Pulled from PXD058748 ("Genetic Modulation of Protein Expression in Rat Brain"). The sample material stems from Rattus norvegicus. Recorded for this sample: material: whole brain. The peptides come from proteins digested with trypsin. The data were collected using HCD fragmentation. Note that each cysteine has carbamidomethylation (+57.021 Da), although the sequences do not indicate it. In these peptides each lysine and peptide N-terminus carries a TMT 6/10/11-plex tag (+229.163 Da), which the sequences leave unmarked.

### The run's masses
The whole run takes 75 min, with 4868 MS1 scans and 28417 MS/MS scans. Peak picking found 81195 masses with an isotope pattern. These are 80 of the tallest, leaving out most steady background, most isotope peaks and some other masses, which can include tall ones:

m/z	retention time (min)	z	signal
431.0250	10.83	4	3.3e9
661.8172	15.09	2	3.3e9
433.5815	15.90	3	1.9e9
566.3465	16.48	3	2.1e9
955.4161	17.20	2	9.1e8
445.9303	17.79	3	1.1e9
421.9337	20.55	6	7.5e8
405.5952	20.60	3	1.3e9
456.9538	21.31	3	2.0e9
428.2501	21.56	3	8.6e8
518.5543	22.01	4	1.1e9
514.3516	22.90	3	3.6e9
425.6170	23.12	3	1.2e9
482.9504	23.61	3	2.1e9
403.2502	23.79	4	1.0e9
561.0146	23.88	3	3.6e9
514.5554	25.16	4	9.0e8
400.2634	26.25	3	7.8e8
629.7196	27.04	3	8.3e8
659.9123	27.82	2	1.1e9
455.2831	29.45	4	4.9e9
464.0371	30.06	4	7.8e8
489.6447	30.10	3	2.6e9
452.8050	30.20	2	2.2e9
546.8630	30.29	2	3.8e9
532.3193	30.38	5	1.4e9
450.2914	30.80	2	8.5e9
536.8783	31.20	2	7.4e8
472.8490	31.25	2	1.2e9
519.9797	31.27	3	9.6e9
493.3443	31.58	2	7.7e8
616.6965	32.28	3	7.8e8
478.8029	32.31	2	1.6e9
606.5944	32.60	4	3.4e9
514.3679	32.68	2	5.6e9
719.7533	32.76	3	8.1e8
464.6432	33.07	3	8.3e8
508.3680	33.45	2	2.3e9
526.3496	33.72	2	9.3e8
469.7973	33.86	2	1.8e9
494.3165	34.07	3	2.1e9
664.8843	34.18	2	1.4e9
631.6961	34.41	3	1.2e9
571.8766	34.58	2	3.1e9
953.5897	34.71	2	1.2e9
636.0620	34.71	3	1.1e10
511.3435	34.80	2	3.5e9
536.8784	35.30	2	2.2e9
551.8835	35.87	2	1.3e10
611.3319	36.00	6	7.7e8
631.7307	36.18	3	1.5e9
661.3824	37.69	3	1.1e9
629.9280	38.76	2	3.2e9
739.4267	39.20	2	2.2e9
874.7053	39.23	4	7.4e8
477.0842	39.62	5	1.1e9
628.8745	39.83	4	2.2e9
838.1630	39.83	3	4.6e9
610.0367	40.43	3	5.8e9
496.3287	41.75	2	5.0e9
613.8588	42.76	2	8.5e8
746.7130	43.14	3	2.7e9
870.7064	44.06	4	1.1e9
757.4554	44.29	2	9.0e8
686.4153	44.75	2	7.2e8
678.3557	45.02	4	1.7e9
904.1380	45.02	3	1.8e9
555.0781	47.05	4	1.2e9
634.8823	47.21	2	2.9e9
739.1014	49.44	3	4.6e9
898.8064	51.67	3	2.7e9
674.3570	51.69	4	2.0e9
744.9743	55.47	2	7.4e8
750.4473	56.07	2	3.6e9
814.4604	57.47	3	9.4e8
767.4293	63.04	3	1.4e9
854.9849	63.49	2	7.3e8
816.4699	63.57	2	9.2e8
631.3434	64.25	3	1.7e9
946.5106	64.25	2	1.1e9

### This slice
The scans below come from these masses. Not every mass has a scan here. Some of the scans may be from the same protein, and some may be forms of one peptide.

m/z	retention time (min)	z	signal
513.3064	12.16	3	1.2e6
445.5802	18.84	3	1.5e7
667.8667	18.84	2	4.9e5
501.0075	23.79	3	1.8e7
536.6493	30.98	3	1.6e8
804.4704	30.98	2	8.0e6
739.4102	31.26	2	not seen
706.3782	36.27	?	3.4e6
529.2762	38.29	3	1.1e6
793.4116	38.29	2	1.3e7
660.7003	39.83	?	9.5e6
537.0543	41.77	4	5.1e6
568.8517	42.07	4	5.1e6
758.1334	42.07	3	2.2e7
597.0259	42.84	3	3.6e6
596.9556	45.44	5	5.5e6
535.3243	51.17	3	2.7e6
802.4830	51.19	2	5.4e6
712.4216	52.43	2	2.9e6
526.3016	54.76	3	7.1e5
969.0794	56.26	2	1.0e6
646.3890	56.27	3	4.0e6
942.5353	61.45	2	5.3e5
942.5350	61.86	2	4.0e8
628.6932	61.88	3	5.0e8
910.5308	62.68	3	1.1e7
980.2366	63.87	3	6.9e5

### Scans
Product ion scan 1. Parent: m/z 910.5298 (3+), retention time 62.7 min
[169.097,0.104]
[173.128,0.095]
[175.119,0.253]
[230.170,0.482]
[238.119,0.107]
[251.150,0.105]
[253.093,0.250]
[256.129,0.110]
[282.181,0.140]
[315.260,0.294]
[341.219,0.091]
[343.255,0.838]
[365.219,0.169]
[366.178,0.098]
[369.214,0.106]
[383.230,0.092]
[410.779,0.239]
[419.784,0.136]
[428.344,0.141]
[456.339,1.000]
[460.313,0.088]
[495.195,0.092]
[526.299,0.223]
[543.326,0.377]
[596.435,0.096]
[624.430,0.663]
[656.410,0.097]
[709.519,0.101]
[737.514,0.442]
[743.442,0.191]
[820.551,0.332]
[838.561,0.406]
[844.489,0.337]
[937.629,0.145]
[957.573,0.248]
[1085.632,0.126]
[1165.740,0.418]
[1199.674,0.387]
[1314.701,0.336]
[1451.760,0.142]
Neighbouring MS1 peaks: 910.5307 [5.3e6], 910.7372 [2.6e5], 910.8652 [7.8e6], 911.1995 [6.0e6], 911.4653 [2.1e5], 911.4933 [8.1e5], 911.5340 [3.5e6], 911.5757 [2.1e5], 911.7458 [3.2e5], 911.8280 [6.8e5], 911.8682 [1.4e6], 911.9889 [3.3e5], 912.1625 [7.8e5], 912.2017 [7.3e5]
Best hit: LLPALTVLDIHDNQLTSLPSAIR, high
Ion assignments: y(1) at 175.119, y(5) at 543.326, y(6) at 656.410, y(7) at 743.442, y(8) at 844.489, y(9) at 957.573, y(10) at 1085.632, y(11) at 1199.674, y(12) at 1314.701, y(13) at 1451.760, b(1) at 343.255, b(2) at 456.339, b(4) at 624.430, b(5) at 737.514, b(6) at 838.561, b(7) at 937.629, b(9) at 1165.740, y(5)-NH3 at 526.299, b(6)-H2O at 820.551, a(1) at 315.260, a(2) at 428.344, a(4) at 596.435, a(5) at 709.519, int. PA at 169.097, int. PSA-H2O at 238.119, int. IH at 251.150, int. HD at 253.093, int. PSA at 256.129, int. LPA at 282.181, int. DIH at 366.178, int. LPSA at 369.214, int. PALT at 383.230, int. HDNQ at 495.195, intact tag at 230.170

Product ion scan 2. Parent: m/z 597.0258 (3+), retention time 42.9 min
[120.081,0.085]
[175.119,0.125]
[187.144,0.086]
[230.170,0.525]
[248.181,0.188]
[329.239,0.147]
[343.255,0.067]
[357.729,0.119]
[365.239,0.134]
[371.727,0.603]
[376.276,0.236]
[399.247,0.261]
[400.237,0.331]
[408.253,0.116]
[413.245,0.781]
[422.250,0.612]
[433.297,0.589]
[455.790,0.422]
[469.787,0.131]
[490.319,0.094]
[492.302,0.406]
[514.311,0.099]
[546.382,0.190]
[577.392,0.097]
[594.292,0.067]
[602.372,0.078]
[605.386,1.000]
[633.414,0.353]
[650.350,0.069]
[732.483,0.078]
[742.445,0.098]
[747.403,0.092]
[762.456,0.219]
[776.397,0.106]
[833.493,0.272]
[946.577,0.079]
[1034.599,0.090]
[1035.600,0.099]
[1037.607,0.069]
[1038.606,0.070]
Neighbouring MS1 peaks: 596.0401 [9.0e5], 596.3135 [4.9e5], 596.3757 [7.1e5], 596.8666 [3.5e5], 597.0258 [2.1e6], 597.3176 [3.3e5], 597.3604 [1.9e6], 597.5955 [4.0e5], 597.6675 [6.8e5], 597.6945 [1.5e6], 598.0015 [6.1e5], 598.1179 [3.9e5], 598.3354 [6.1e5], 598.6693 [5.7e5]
Best hit: VYLHTLAESIGK, high
Ion assignments: y(1) at 376.276, y(2) at 433.297, y(3) at 546.382, y(4) at 633.414, y(5) at 762.456, y(6) at 833.493, y(7) at 946.577, b(1) at 329.239, b(2) at 492.302, b(3) at 605.386, b(4) at 742.445, b(4)++ at 371.727, b(5)++ at 422.250, b(7)++ at 514.311, b(5)-H2O++ at 413.245, b(6)-H2O++ at 469.787, a(3) at 577.392, intact tag at 230.170

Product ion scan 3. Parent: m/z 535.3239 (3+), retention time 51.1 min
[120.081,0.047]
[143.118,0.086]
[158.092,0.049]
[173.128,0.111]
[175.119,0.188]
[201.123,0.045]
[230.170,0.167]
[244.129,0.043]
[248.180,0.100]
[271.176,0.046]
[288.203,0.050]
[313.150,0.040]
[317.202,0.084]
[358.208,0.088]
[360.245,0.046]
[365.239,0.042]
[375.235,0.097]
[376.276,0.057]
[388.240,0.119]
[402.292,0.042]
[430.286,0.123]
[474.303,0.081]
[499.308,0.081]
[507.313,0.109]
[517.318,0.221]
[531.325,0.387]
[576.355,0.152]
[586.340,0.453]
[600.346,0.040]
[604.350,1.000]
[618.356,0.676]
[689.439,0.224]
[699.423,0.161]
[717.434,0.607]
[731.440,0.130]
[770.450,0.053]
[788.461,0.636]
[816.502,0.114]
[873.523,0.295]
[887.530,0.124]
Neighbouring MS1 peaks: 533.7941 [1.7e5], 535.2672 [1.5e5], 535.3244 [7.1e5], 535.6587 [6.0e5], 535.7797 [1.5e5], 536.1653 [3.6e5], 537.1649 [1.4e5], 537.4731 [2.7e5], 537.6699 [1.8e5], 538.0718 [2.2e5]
Best hit: SLSSIVGLSGVSLR, high
Ion assignments: y(1) at 175.119, y(2) at 288.203, y(3) at 375.235, y(4) at 474.303, y(5) at 531.325, y(6) at 618.356, y(7) at 731.440, y(8) at 788.461, y(9) at 887.530, b(1) at 317.202, b(2) at 430.286, b(3) at 517.318, b(4) at 604.350, b(5) at 717.434, b(6) at 816.502, b(7) at 873.523, y(1)-NH3 at 158.092, y(2)-NH3 at 271.176, y(3)-NH3 at 358.208, y(6)-H2O at 600.346, y(8)-H2O at 770.450, b(3)-H2O at 499.308, b(4)-H2O at 586.340, b(5)-H2O at 699.423, a(2) at 402.292, a(4) at 576.355, a(5) at 689.439, int. LS-CO at 173.128, int. LS at 201.123, int. SGV at 244.129, intact tag at 230.170

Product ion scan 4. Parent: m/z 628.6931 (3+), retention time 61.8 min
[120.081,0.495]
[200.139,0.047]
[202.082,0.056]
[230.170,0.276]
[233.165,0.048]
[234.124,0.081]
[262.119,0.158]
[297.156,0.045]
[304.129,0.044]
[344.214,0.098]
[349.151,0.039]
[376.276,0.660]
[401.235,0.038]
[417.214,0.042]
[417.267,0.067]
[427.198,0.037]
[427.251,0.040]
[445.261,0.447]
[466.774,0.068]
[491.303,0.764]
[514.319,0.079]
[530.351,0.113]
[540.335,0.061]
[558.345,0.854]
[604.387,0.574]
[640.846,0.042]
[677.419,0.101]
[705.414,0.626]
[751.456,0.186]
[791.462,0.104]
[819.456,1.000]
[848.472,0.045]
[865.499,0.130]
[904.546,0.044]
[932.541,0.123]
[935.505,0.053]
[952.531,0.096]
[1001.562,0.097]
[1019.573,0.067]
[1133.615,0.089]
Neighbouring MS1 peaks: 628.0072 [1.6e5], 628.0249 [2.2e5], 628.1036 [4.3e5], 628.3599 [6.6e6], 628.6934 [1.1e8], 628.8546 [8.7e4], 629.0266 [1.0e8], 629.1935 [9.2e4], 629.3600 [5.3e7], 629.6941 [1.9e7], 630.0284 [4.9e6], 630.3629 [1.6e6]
Best hit: NTLFNLSNFLDK, high
Ion assignments: y(1) at 376.276, y(2) at 491.303, y(3) at 604.387, y(4) at 751.456, y(5) at 865.499, y(6) at 952.531, b(1) at 344.214, b(2) at 445.261, b(3) at 558.345, b(4) at 705.414, b(5) at 819.456, b(6) at 932.541, b(7) at 1019.573, b(8) at 1133.615, y(5)-NH3 at 848.472, y(6)-NH3 at 935.505, b(2)-H2O at 427.251, b(3)-H2O at 540.335, b(7)-H2O at 1001.562, a(2) at 417.267, a(3) at 530.351, a(4) at 677.419, a(5) at 791.462, a(6) at 904.546, int. SN at 202.082, int. FN-CO at 234.124, int. FN at 262.119, int. SNF at 349.151, immonium F at 120.081, intact tag at 230.170

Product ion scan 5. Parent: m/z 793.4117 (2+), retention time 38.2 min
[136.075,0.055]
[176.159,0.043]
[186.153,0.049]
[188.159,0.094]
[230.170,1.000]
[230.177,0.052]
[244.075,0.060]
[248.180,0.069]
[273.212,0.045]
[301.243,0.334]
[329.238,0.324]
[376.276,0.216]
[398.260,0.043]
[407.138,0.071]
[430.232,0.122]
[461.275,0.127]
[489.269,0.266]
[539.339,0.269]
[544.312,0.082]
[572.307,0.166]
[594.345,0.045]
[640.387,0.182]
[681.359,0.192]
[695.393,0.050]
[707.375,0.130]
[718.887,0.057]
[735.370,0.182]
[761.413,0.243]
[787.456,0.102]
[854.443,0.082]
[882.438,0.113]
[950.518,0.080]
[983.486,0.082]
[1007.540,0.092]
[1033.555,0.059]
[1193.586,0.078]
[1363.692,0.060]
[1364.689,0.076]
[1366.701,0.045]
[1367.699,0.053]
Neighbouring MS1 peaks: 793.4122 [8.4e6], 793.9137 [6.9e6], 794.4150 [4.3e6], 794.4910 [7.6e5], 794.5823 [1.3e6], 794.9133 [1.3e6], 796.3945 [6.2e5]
Best hit: VCM(ox)YFTYK, high
Ion assignments: y(1) at 376.276, y(2) at 539.339, y(3) at 640.387, y(4) at 787.456, y(5) at 950.518, b(1) at 329.238, b(2) at 489.269, y(6)-CH4SO at 1033.555, y(7)-CH4SO at 1193.586, b(3)-CH4SO at 572.307, b(4)-CH4SO at 735.370, b(5)-CH4SO at 882.438, b(6)-CH4SO at 983.486, a(1) at 301.243, a(2) at 461.275, prec-CH4SO++ at 761.413, immonium Y at 136.075, intact tag at 230.170

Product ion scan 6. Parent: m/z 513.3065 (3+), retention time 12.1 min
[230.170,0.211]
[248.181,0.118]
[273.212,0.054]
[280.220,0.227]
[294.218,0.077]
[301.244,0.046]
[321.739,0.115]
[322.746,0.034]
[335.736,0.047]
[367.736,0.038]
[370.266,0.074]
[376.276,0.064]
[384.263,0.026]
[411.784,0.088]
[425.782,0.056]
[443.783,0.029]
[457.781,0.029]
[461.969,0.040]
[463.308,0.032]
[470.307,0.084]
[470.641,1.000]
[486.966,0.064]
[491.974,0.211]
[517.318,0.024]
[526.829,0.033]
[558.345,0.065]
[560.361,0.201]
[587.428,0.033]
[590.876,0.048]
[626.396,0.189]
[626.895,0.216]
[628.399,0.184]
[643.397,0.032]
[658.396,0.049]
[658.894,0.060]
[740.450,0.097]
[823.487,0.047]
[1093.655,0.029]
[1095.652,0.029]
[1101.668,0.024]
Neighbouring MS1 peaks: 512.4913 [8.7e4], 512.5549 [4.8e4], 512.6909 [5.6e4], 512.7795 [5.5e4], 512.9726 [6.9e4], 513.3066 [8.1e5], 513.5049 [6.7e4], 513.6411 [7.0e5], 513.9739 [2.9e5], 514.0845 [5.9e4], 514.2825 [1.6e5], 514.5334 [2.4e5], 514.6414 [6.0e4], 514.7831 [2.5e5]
Best hit: KM(ox)PM(ox)PSK, fairly high
Ion assignments: y(1) at 376.276, y(2) at 463.308, y(3) at 560.361, b(1) at 587.428, b(1)++ at 294.218, b(2)++ at 367.736, y(4)-CH4SO at 643.397, y(5)-CH4SO at 740.450, prec-CH4SO+++ at 491.974, intact tag at 230.170

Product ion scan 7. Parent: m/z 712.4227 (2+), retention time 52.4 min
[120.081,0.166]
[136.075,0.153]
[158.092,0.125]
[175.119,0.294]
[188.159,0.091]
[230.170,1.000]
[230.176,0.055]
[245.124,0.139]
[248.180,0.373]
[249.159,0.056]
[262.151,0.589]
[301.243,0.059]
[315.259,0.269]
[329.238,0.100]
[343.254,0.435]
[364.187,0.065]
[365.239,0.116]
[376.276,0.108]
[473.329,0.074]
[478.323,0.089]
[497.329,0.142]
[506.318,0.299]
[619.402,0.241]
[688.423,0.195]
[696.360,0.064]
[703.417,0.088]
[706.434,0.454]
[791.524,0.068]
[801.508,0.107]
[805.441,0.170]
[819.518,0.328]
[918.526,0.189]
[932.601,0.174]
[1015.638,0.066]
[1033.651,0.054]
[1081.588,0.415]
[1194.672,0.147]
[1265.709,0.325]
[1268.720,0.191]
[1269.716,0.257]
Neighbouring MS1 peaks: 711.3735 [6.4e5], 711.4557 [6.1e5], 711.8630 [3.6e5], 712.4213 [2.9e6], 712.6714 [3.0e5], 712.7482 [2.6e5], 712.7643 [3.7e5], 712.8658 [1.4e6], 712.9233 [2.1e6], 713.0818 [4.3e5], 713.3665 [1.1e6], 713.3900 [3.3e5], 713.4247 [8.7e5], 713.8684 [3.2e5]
Best hit: LYLSLLTESR, high
Ion assignments: y(1) at 175.119, y(2) at 262.151, y(7) at 805.441, y(8) at 918.526, y(9) at 1081.588, b(1) at 343.254, b(2) at 506.318, b(3) at 619.402, b(4) at 706.434, b(5) at 819.518, b(6) at 932.601, b(7) at 1033.651, y(1)-NH3 at 158.092, y(2)-NH3 at 245.124, b(4)-H2O at 688.423, b(5)-H2O at 801.508, b(7)-H2O at 1015.638, a(1) at 315.259, a(2) at 478.323, a(5) at 791.524, prec-H2O++ at 703.417, int. YLS at 364.187, immonium Y at 136.075, intact tag at 230.170

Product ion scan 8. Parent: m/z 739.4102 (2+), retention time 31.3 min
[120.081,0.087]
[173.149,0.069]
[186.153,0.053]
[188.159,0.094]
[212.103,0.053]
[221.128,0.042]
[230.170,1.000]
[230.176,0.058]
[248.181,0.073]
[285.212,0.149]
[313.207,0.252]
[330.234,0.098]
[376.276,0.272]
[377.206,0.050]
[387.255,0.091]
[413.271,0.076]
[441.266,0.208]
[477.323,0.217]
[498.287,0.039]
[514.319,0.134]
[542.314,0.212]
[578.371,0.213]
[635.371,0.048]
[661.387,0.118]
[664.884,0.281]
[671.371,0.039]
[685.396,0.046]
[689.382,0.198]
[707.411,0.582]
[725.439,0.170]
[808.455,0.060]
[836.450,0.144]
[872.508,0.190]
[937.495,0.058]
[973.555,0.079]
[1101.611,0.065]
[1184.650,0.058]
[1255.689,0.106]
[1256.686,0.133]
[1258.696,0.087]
Best hit: M(ox)QTFFTTK, high
Ion assignments: y(1) at 376.276, y(2) at 477.323, y(3) at 578.371, y(4) at 725.439, y(5) at 872.508, y(6) at 973.555, y(7) at 1101.611, b(1) at 377.206, b(2)-CH4SO at 441.266, b(3)-CH4SO at 542.314, b(4)-CH4SO at 689.382, b(5)-CH4SO at 836.450, b(6)-CH4SO at 937.495, prec-CH4SO++ at 707.411, immonium F at 120.081, intact tag at 230.170

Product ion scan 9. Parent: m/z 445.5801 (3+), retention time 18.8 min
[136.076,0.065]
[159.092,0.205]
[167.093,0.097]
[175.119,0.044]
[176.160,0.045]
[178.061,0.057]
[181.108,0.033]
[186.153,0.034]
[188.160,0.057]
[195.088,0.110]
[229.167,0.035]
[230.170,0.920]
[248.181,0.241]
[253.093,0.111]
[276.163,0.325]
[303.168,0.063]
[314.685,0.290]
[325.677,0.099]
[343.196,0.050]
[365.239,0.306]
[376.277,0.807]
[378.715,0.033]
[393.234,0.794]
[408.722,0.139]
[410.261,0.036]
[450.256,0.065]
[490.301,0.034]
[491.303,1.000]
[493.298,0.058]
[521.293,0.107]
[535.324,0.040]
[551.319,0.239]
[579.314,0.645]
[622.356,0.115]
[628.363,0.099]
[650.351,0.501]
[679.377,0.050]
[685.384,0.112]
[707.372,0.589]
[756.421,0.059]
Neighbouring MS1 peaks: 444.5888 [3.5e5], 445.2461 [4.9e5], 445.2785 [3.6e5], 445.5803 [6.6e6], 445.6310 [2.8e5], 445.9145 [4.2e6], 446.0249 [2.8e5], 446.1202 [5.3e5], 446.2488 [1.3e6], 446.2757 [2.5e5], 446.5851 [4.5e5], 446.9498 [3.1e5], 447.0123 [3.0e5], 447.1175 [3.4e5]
Best hit: YWAGHDK, high
Ion assignments: y(1) at 376.277, y(2) at 491.303, y(3) at 628.363, y(3)++ at 314.685, y(4) at 685.384, y(4)++ at 343.196, y(5) at 756.421, y(5)++ at 378.715, b(1) at 393.234, b(2) at 579.314, b(3) at 650.351, b(4) at 707.372, a(1) at 365.239, a(2) at 551.319, a(3) at 622.356, a(4) at 679.377, int. GH-CO at 167.093, int. GH at 195.088, int. HD at 253.093, immonium Y at 136.076, immonium W at 159.092, intact tag at 230.170

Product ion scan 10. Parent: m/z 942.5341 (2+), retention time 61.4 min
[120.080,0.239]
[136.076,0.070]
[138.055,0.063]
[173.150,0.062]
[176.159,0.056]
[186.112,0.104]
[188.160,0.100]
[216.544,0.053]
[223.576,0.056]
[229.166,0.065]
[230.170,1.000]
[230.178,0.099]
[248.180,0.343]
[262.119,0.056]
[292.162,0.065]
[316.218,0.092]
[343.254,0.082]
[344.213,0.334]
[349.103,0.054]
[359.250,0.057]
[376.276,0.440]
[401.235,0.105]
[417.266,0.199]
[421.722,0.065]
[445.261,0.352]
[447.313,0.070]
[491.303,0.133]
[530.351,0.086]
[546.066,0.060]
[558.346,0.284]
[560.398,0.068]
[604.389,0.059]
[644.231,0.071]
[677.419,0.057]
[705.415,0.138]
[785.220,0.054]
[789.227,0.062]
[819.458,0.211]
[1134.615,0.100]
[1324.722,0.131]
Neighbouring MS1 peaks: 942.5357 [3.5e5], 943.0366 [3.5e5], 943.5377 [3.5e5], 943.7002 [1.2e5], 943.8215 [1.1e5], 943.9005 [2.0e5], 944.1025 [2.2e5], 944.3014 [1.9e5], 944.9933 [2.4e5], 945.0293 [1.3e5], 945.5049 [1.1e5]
Same neutral mass as scan 4, at another charge and at about the same time. Recurring here: scan 4's b(1), b(2), b(3), b(4), b(5), y(1), y(2) and y(3).
Best hit: NTLFNLSNFLDK, high
Ion assignments: y(1) at 376.276, y(2) at 491.303, y(3) at 604.389, b(1) at 344.213, b(2) at 445.261, b(3) at 558.346, b(4) at 705.415, b(5) at 819.458, y(1)-NH3 at 359.250, a(1) at 316.218, a(2) at 417.266, a(3) at 530.351, a(4) at 677.419, int. FN at 262.119, immonium F at 120.080, intact tag at 230.170

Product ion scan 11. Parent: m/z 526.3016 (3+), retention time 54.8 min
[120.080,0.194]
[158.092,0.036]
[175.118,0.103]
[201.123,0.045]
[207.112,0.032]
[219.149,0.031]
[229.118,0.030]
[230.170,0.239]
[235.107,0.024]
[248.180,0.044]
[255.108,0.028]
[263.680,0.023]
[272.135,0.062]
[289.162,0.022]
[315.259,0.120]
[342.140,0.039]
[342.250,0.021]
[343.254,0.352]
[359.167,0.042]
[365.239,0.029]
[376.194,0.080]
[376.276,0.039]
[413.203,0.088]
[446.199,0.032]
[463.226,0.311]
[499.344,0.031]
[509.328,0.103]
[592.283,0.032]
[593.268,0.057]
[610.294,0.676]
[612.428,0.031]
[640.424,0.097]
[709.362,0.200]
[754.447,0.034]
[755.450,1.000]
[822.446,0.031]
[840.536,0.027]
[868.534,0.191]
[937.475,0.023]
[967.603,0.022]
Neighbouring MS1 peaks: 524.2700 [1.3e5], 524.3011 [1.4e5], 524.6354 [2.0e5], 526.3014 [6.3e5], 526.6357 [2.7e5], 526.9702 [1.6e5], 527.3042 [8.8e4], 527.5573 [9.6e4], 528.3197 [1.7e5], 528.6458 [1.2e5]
Best hit: LPSLDLVFSSNR, high
Ion assignments: y(1) at 175.118, y(2) at 289.162, y(3) at 376.194, y(4) at 463.226, y(5) at 610.294, y(6) at 709.362, y(7) at 822.446, y(8) at 937.475, b(1) at 343.254, b(4) at 640.424, b(5) at 755.450, b(6) at 868.534, b(7) at 967.603, y(1)-NH3 at 158.092, y(2)-NH3 at 272.135, y(3)-NH3 at 359.167, y(4)-NH3 at 446.199, y(5)-H2O at 592.283, y(5)-NH3 at 593.268, b(3)-H2O at 509.328, a(1) at 315.259, a(3) at 499.344, a(4) at 612.428, a(6) at 840.536, int. SL at 201.123, int. FS-CO at 207.112, int. LD at 229.118, int. FS at 235.107, int. PSLD at 413.203, immonium F at 120.080, intact tag at 230.170

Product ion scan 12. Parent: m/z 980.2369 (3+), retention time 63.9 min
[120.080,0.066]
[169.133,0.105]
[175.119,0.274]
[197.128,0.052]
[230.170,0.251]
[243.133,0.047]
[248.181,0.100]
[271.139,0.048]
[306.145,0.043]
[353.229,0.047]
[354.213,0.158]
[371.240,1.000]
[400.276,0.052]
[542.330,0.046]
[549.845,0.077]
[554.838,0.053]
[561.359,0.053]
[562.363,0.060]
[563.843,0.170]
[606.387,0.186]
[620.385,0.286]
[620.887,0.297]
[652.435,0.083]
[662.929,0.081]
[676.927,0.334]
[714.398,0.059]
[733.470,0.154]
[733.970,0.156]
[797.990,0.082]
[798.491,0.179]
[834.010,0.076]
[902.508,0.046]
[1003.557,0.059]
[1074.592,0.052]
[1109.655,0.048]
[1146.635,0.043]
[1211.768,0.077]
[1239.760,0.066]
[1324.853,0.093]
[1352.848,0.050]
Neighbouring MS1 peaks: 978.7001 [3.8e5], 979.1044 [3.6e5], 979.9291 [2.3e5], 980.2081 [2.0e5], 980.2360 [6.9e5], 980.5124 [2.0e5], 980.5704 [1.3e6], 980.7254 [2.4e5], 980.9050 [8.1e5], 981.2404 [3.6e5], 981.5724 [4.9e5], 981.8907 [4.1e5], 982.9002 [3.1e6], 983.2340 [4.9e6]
Best hit: GLLRPSTATLLLEAQAATGFLVDPVR, fairly high
Ion assignments: y(1) at 175.119, y(3) at 371.240, y(8) at 902.508, y(9) at 1003.557, y(10) at 1074.592, b(2) at 400.276, b(9)++ at 563.843, b(10) at 1239.760, b(10)++ at 620.385, b(11) at 1352.848, b(11)++ at 676.927, b(12)++ at 733.470, b(13)++ at 797.990, y(3)-H2O at 353.229, y(3)-NH3 at 354.213, b(4)-NH3 at 652.435, b(9)-NH3 at 1109.655, b(9)-H2O++ at 554.838, a(10) at 1211.768, a(11) at 1324.853, int. PV-CO at 169.133, int. PV at 197.128, int. LE at 243.133, int. AQA at 271.139, int. TGF at 306.145, immonium F at 120.080, intact tag at 230.170, b(10)++ 13C at 620.887, b(12)++ 13C at 733.970

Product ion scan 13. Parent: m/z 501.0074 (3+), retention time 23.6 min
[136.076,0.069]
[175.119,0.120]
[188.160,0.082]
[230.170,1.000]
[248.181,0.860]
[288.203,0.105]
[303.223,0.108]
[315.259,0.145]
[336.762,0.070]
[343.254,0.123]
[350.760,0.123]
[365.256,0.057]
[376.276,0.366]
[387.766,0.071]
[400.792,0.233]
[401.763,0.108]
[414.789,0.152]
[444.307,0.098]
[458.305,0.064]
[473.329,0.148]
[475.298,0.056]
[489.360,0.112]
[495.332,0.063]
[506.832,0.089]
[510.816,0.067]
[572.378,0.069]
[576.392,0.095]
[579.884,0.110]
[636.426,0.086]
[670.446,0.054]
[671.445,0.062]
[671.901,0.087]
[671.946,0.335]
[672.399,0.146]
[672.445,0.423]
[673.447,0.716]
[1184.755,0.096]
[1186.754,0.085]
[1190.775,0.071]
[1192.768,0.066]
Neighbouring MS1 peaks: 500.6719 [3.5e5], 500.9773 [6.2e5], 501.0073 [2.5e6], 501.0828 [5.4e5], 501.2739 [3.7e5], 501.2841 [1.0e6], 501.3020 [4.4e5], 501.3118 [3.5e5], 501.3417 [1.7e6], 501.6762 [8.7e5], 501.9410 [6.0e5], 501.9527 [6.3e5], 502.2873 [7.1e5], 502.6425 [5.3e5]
Best hit: IKQPSLK, fairly high
Ion assignments: y(1) at 376.276, y(2) at 489.360, y(3) at 576.392, y(4) at 673.447, y(6)++ at 579.884, b(1) at 343.254, b(2)++ at 350.760, b(3)++ at 414.789, b(5)++ at 506.832, a(1) at 315.259, prec-NH3+++ at 495.332, intact tag at 230.170

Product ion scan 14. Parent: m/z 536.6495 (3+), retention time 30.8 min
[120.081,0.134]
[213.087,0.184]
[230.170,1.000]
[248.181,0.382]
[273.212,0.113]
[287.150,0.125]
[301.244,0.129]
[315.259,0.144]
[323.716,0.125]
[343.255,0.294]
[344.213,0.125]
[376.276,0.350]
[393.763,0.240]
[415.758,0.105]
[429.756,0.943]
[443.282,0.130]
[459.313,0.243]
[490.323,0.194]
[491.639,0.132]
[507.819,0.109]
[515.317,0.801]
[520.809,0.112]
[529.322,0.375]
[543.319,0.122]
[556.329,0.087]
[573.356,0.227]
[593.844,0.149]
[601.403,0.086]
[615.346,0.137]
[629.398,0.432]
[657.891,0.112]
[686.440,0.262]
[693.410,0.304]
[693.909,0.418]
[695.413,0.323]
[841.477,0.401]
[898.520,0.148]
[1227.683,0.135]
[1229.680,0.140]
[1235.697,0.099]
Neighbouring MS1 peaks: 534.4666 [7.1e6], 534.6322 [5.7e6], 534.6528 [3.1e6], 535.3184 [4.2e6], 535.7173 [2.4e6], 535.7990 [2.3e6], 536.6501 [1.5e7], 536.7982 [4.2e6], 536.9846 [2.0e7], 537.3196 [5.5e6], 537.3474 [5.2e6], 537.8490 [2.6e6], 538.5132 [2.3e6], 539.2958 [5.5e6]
Best hit: LFRPDLNM(ox)K, high
Ion assignments: y(1) at 376.276, b(1) at 343.255, b(2) at 490.323, b(3)++ at 323.716, b(5)++ at 429.756, b(7)++ at 543.319, y(2)-CH4SO at 459.313, y(3)-CH4SO at 573.356, y(4)-CH4SO at 686.440, y(6)-CH4SO at 898.520, b(3)-NH3 at 629.398, b(5)-NH3 at 841.477, a(1) at 315.259, prec-CH4SO+++ at 515.317, immonium F at 120.081, intact tag at 230.170

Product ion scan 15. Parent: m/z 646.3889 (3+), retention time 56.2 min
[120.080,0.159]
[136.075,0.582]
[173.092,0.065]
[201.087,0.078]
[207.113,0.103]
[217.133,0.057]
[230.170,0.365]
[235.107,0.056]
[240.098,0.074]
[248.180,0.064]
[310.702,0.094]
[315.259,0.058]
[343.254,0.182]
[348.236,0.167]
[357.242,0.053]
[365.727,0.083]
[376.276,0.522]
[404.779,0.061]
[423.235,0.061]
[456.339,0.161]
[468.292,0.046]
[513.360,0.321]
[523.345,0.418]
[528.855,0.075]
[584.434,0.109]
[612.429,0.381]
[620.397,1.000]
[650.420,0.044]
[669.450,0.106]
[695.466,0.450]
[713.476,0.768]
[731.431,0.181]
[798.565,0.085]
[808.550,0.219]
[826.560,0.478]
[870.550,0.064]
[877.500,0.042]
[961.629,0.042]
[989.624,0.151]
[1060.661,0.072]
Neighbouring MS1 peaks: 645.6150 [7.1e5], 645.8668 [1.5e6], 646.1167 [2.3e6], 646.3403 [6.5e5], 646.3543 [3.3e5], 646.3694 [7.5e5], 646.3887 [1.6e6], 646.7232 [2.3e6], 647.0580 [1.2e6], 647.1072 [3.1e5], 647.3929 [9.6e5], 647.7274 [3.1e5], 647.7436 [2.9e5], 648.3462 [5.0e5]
Best hit: LLGVTLYAEQPFK, high
Ion assignments: y(1) at 376.276, y(2) at 523.345, y(3) at 620.397, y(3)++ at 310.702, y(5) at 877.500, b(1) at 343.254, b(2) at 456.339, b(3) at 513.360, b(4) at 612.429, b(5) at 713.476, b(6) at 826.560, b(7) at 989.624, b(8) at 1060.661, y(4)-NH3 at 731.431, b(5)-H2O at 695.466, b(6)-H2O at 808.550, a(1) at 315.259, a(4) at 584.434, a(6) at 798.565, a(7) at 961.629, int. AE-CO at 173.092, int. AE at 201.087, int. YA-CO at 207.113, int. YA at 235.107, immonium F at 120.080, immonium Y at 136.075, intact tag at 230.170

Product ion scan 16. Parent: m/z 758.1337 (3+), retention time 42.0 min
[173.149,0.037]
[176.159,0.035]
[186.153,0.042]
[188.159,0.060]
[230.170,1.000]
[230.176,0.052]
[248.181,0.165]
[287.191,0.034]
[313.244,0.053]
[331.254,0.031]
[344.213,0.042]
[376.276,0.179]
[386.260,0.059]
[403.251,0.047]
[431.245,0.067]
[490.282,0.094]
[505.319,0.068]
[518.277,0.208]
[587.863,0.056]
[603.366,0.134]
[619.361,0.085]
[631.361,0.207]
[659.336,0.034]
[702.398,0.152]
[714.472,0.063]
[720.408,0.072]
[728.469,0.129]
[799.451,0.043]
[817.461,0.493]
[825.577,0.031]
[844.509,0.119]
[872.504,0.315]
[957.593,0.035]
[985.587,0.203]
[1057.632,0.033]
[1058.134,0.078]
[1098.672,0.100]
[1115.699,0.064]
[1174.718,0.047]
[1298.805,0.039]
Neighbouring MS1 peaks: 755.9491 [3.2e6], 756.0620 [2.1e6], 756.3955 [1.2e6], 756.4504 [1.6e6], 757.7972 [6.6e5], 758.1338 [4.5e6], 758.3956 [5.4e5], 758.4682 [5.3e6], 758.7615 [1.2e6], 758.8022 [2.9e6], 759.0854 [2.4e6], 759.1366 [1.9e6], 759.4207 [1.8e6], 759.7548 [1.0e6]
Best hit: GGSSIAGLLLKPTNEK, high
Ion assignments: y(1) at 376.276, y(2) at 505.319, y(3) at 619.361, y(4) at 720.408, y(5) at 817.461, y(6) at 1174.718, y(6)++ at 587.863, b(1) at 287.191, b(2) at 344.213, b(3) at 431.245, b(4) at 518.277, b(5) at 631.361, b(6) at 702.398, b(8) at 872.504, b(9) at 985.587, b(10) at 1098.672, b(11)++ at 728.469, y(5)-H2O at 799.451, a(3) at 403.251, a(4) at 490.282, a(5) at 603.366, a(8) at 844.509, a(9) at 957.593, intact tag at 230.170

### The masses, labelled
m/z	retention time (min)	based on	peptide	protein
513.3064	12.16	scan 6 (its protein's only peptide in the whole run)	KM(ox)PM(ox)PSK	Dip2a (rests on one peptide)
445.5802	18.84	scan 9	YWAGHDK	Cntn1
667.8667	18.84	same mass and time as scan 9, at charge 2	YWAGHDK	Cntn1
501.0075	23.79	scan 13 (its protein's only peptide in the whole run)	IKQPSLK	Spock2 (rests on one peptide)
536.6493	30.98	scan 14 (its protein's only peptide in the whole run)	LFRPDLNM(ox)K	Bcat1 (rests on one peptide)
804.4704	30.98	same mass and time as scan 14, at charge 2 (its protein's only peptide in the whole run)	LFRPDLNM(ox)K	Bcat1 (rests on one peptide)
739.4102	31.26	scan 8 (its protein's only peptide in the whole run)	M(ox)QTFFTTK	Slc24a4 (rests on one peptide)
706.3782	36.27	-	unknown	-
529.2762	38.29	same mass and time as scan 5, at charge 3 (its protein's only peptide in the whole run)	VCM(ox)YFTYK	Eloc (rests on one peptide)
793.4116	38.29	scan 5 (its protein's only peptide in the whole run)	VCM(ox)YFTYK	Eloc (rests on one peptide)
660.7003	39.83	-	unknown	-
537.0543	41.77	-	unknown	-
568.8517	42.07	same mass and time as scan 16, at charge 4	GGSSIAGLLLKPTNEK	Plec
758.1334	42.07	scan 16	GGSSIAGLLLKPTNEK	Plec
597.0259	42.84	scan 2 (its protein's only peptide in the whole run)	VYLHTLAESIGK	Gucy1a1 (rests on one peptide)
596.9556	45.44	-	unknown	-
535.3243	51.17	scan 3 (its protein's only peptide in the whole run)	SLSSIVGLSGVSLR	Kcnc3 (rests on one peptide)
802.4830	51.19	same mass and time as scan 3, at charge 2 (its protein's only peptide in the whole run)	SLSSIVGLSGVSLR	Kcnc3 (rests on one peptide)
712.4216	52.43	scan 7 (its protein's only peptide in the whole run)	LYLSLLTESR	RCG36779 (A6JSG8) (rests on one peptide)
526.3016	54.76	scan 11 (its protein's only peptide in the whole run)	LPSLDLVFSSNR	Bltp1 (rests on one peptide)
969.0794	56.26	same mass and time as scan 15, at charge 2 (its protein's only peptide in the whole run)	LLGVTLYAEQPFK	Mipep (rests on one peptide)
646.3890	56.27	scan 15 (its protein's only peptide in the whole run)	LLGVTLYAEQPFK	Mipep (rests on one peptide)
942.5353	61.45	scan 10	NTLFNLSNFLDK	Snap91 (or a close relative)
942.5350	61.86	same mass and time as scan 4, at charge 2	NTLFNLSNFLDK	Snap91 (or a close relative)
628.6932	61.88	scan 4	NTLFNLSNFLDK	Snap91 (or a close relative)
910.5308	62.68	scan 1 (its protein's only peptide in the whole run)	LLPALTVLDIHDNQLTSLPSAIR	Lrrc40 (rests on one peptide)
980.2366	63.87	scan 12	GLLRPSTATLLLEAQAATGFLVDPVR	a variant or close relative of Plec

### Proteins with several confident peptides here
- Scans 12 and 16: 2 peptides of Plectin (Plec, P30427) or of its close relatives.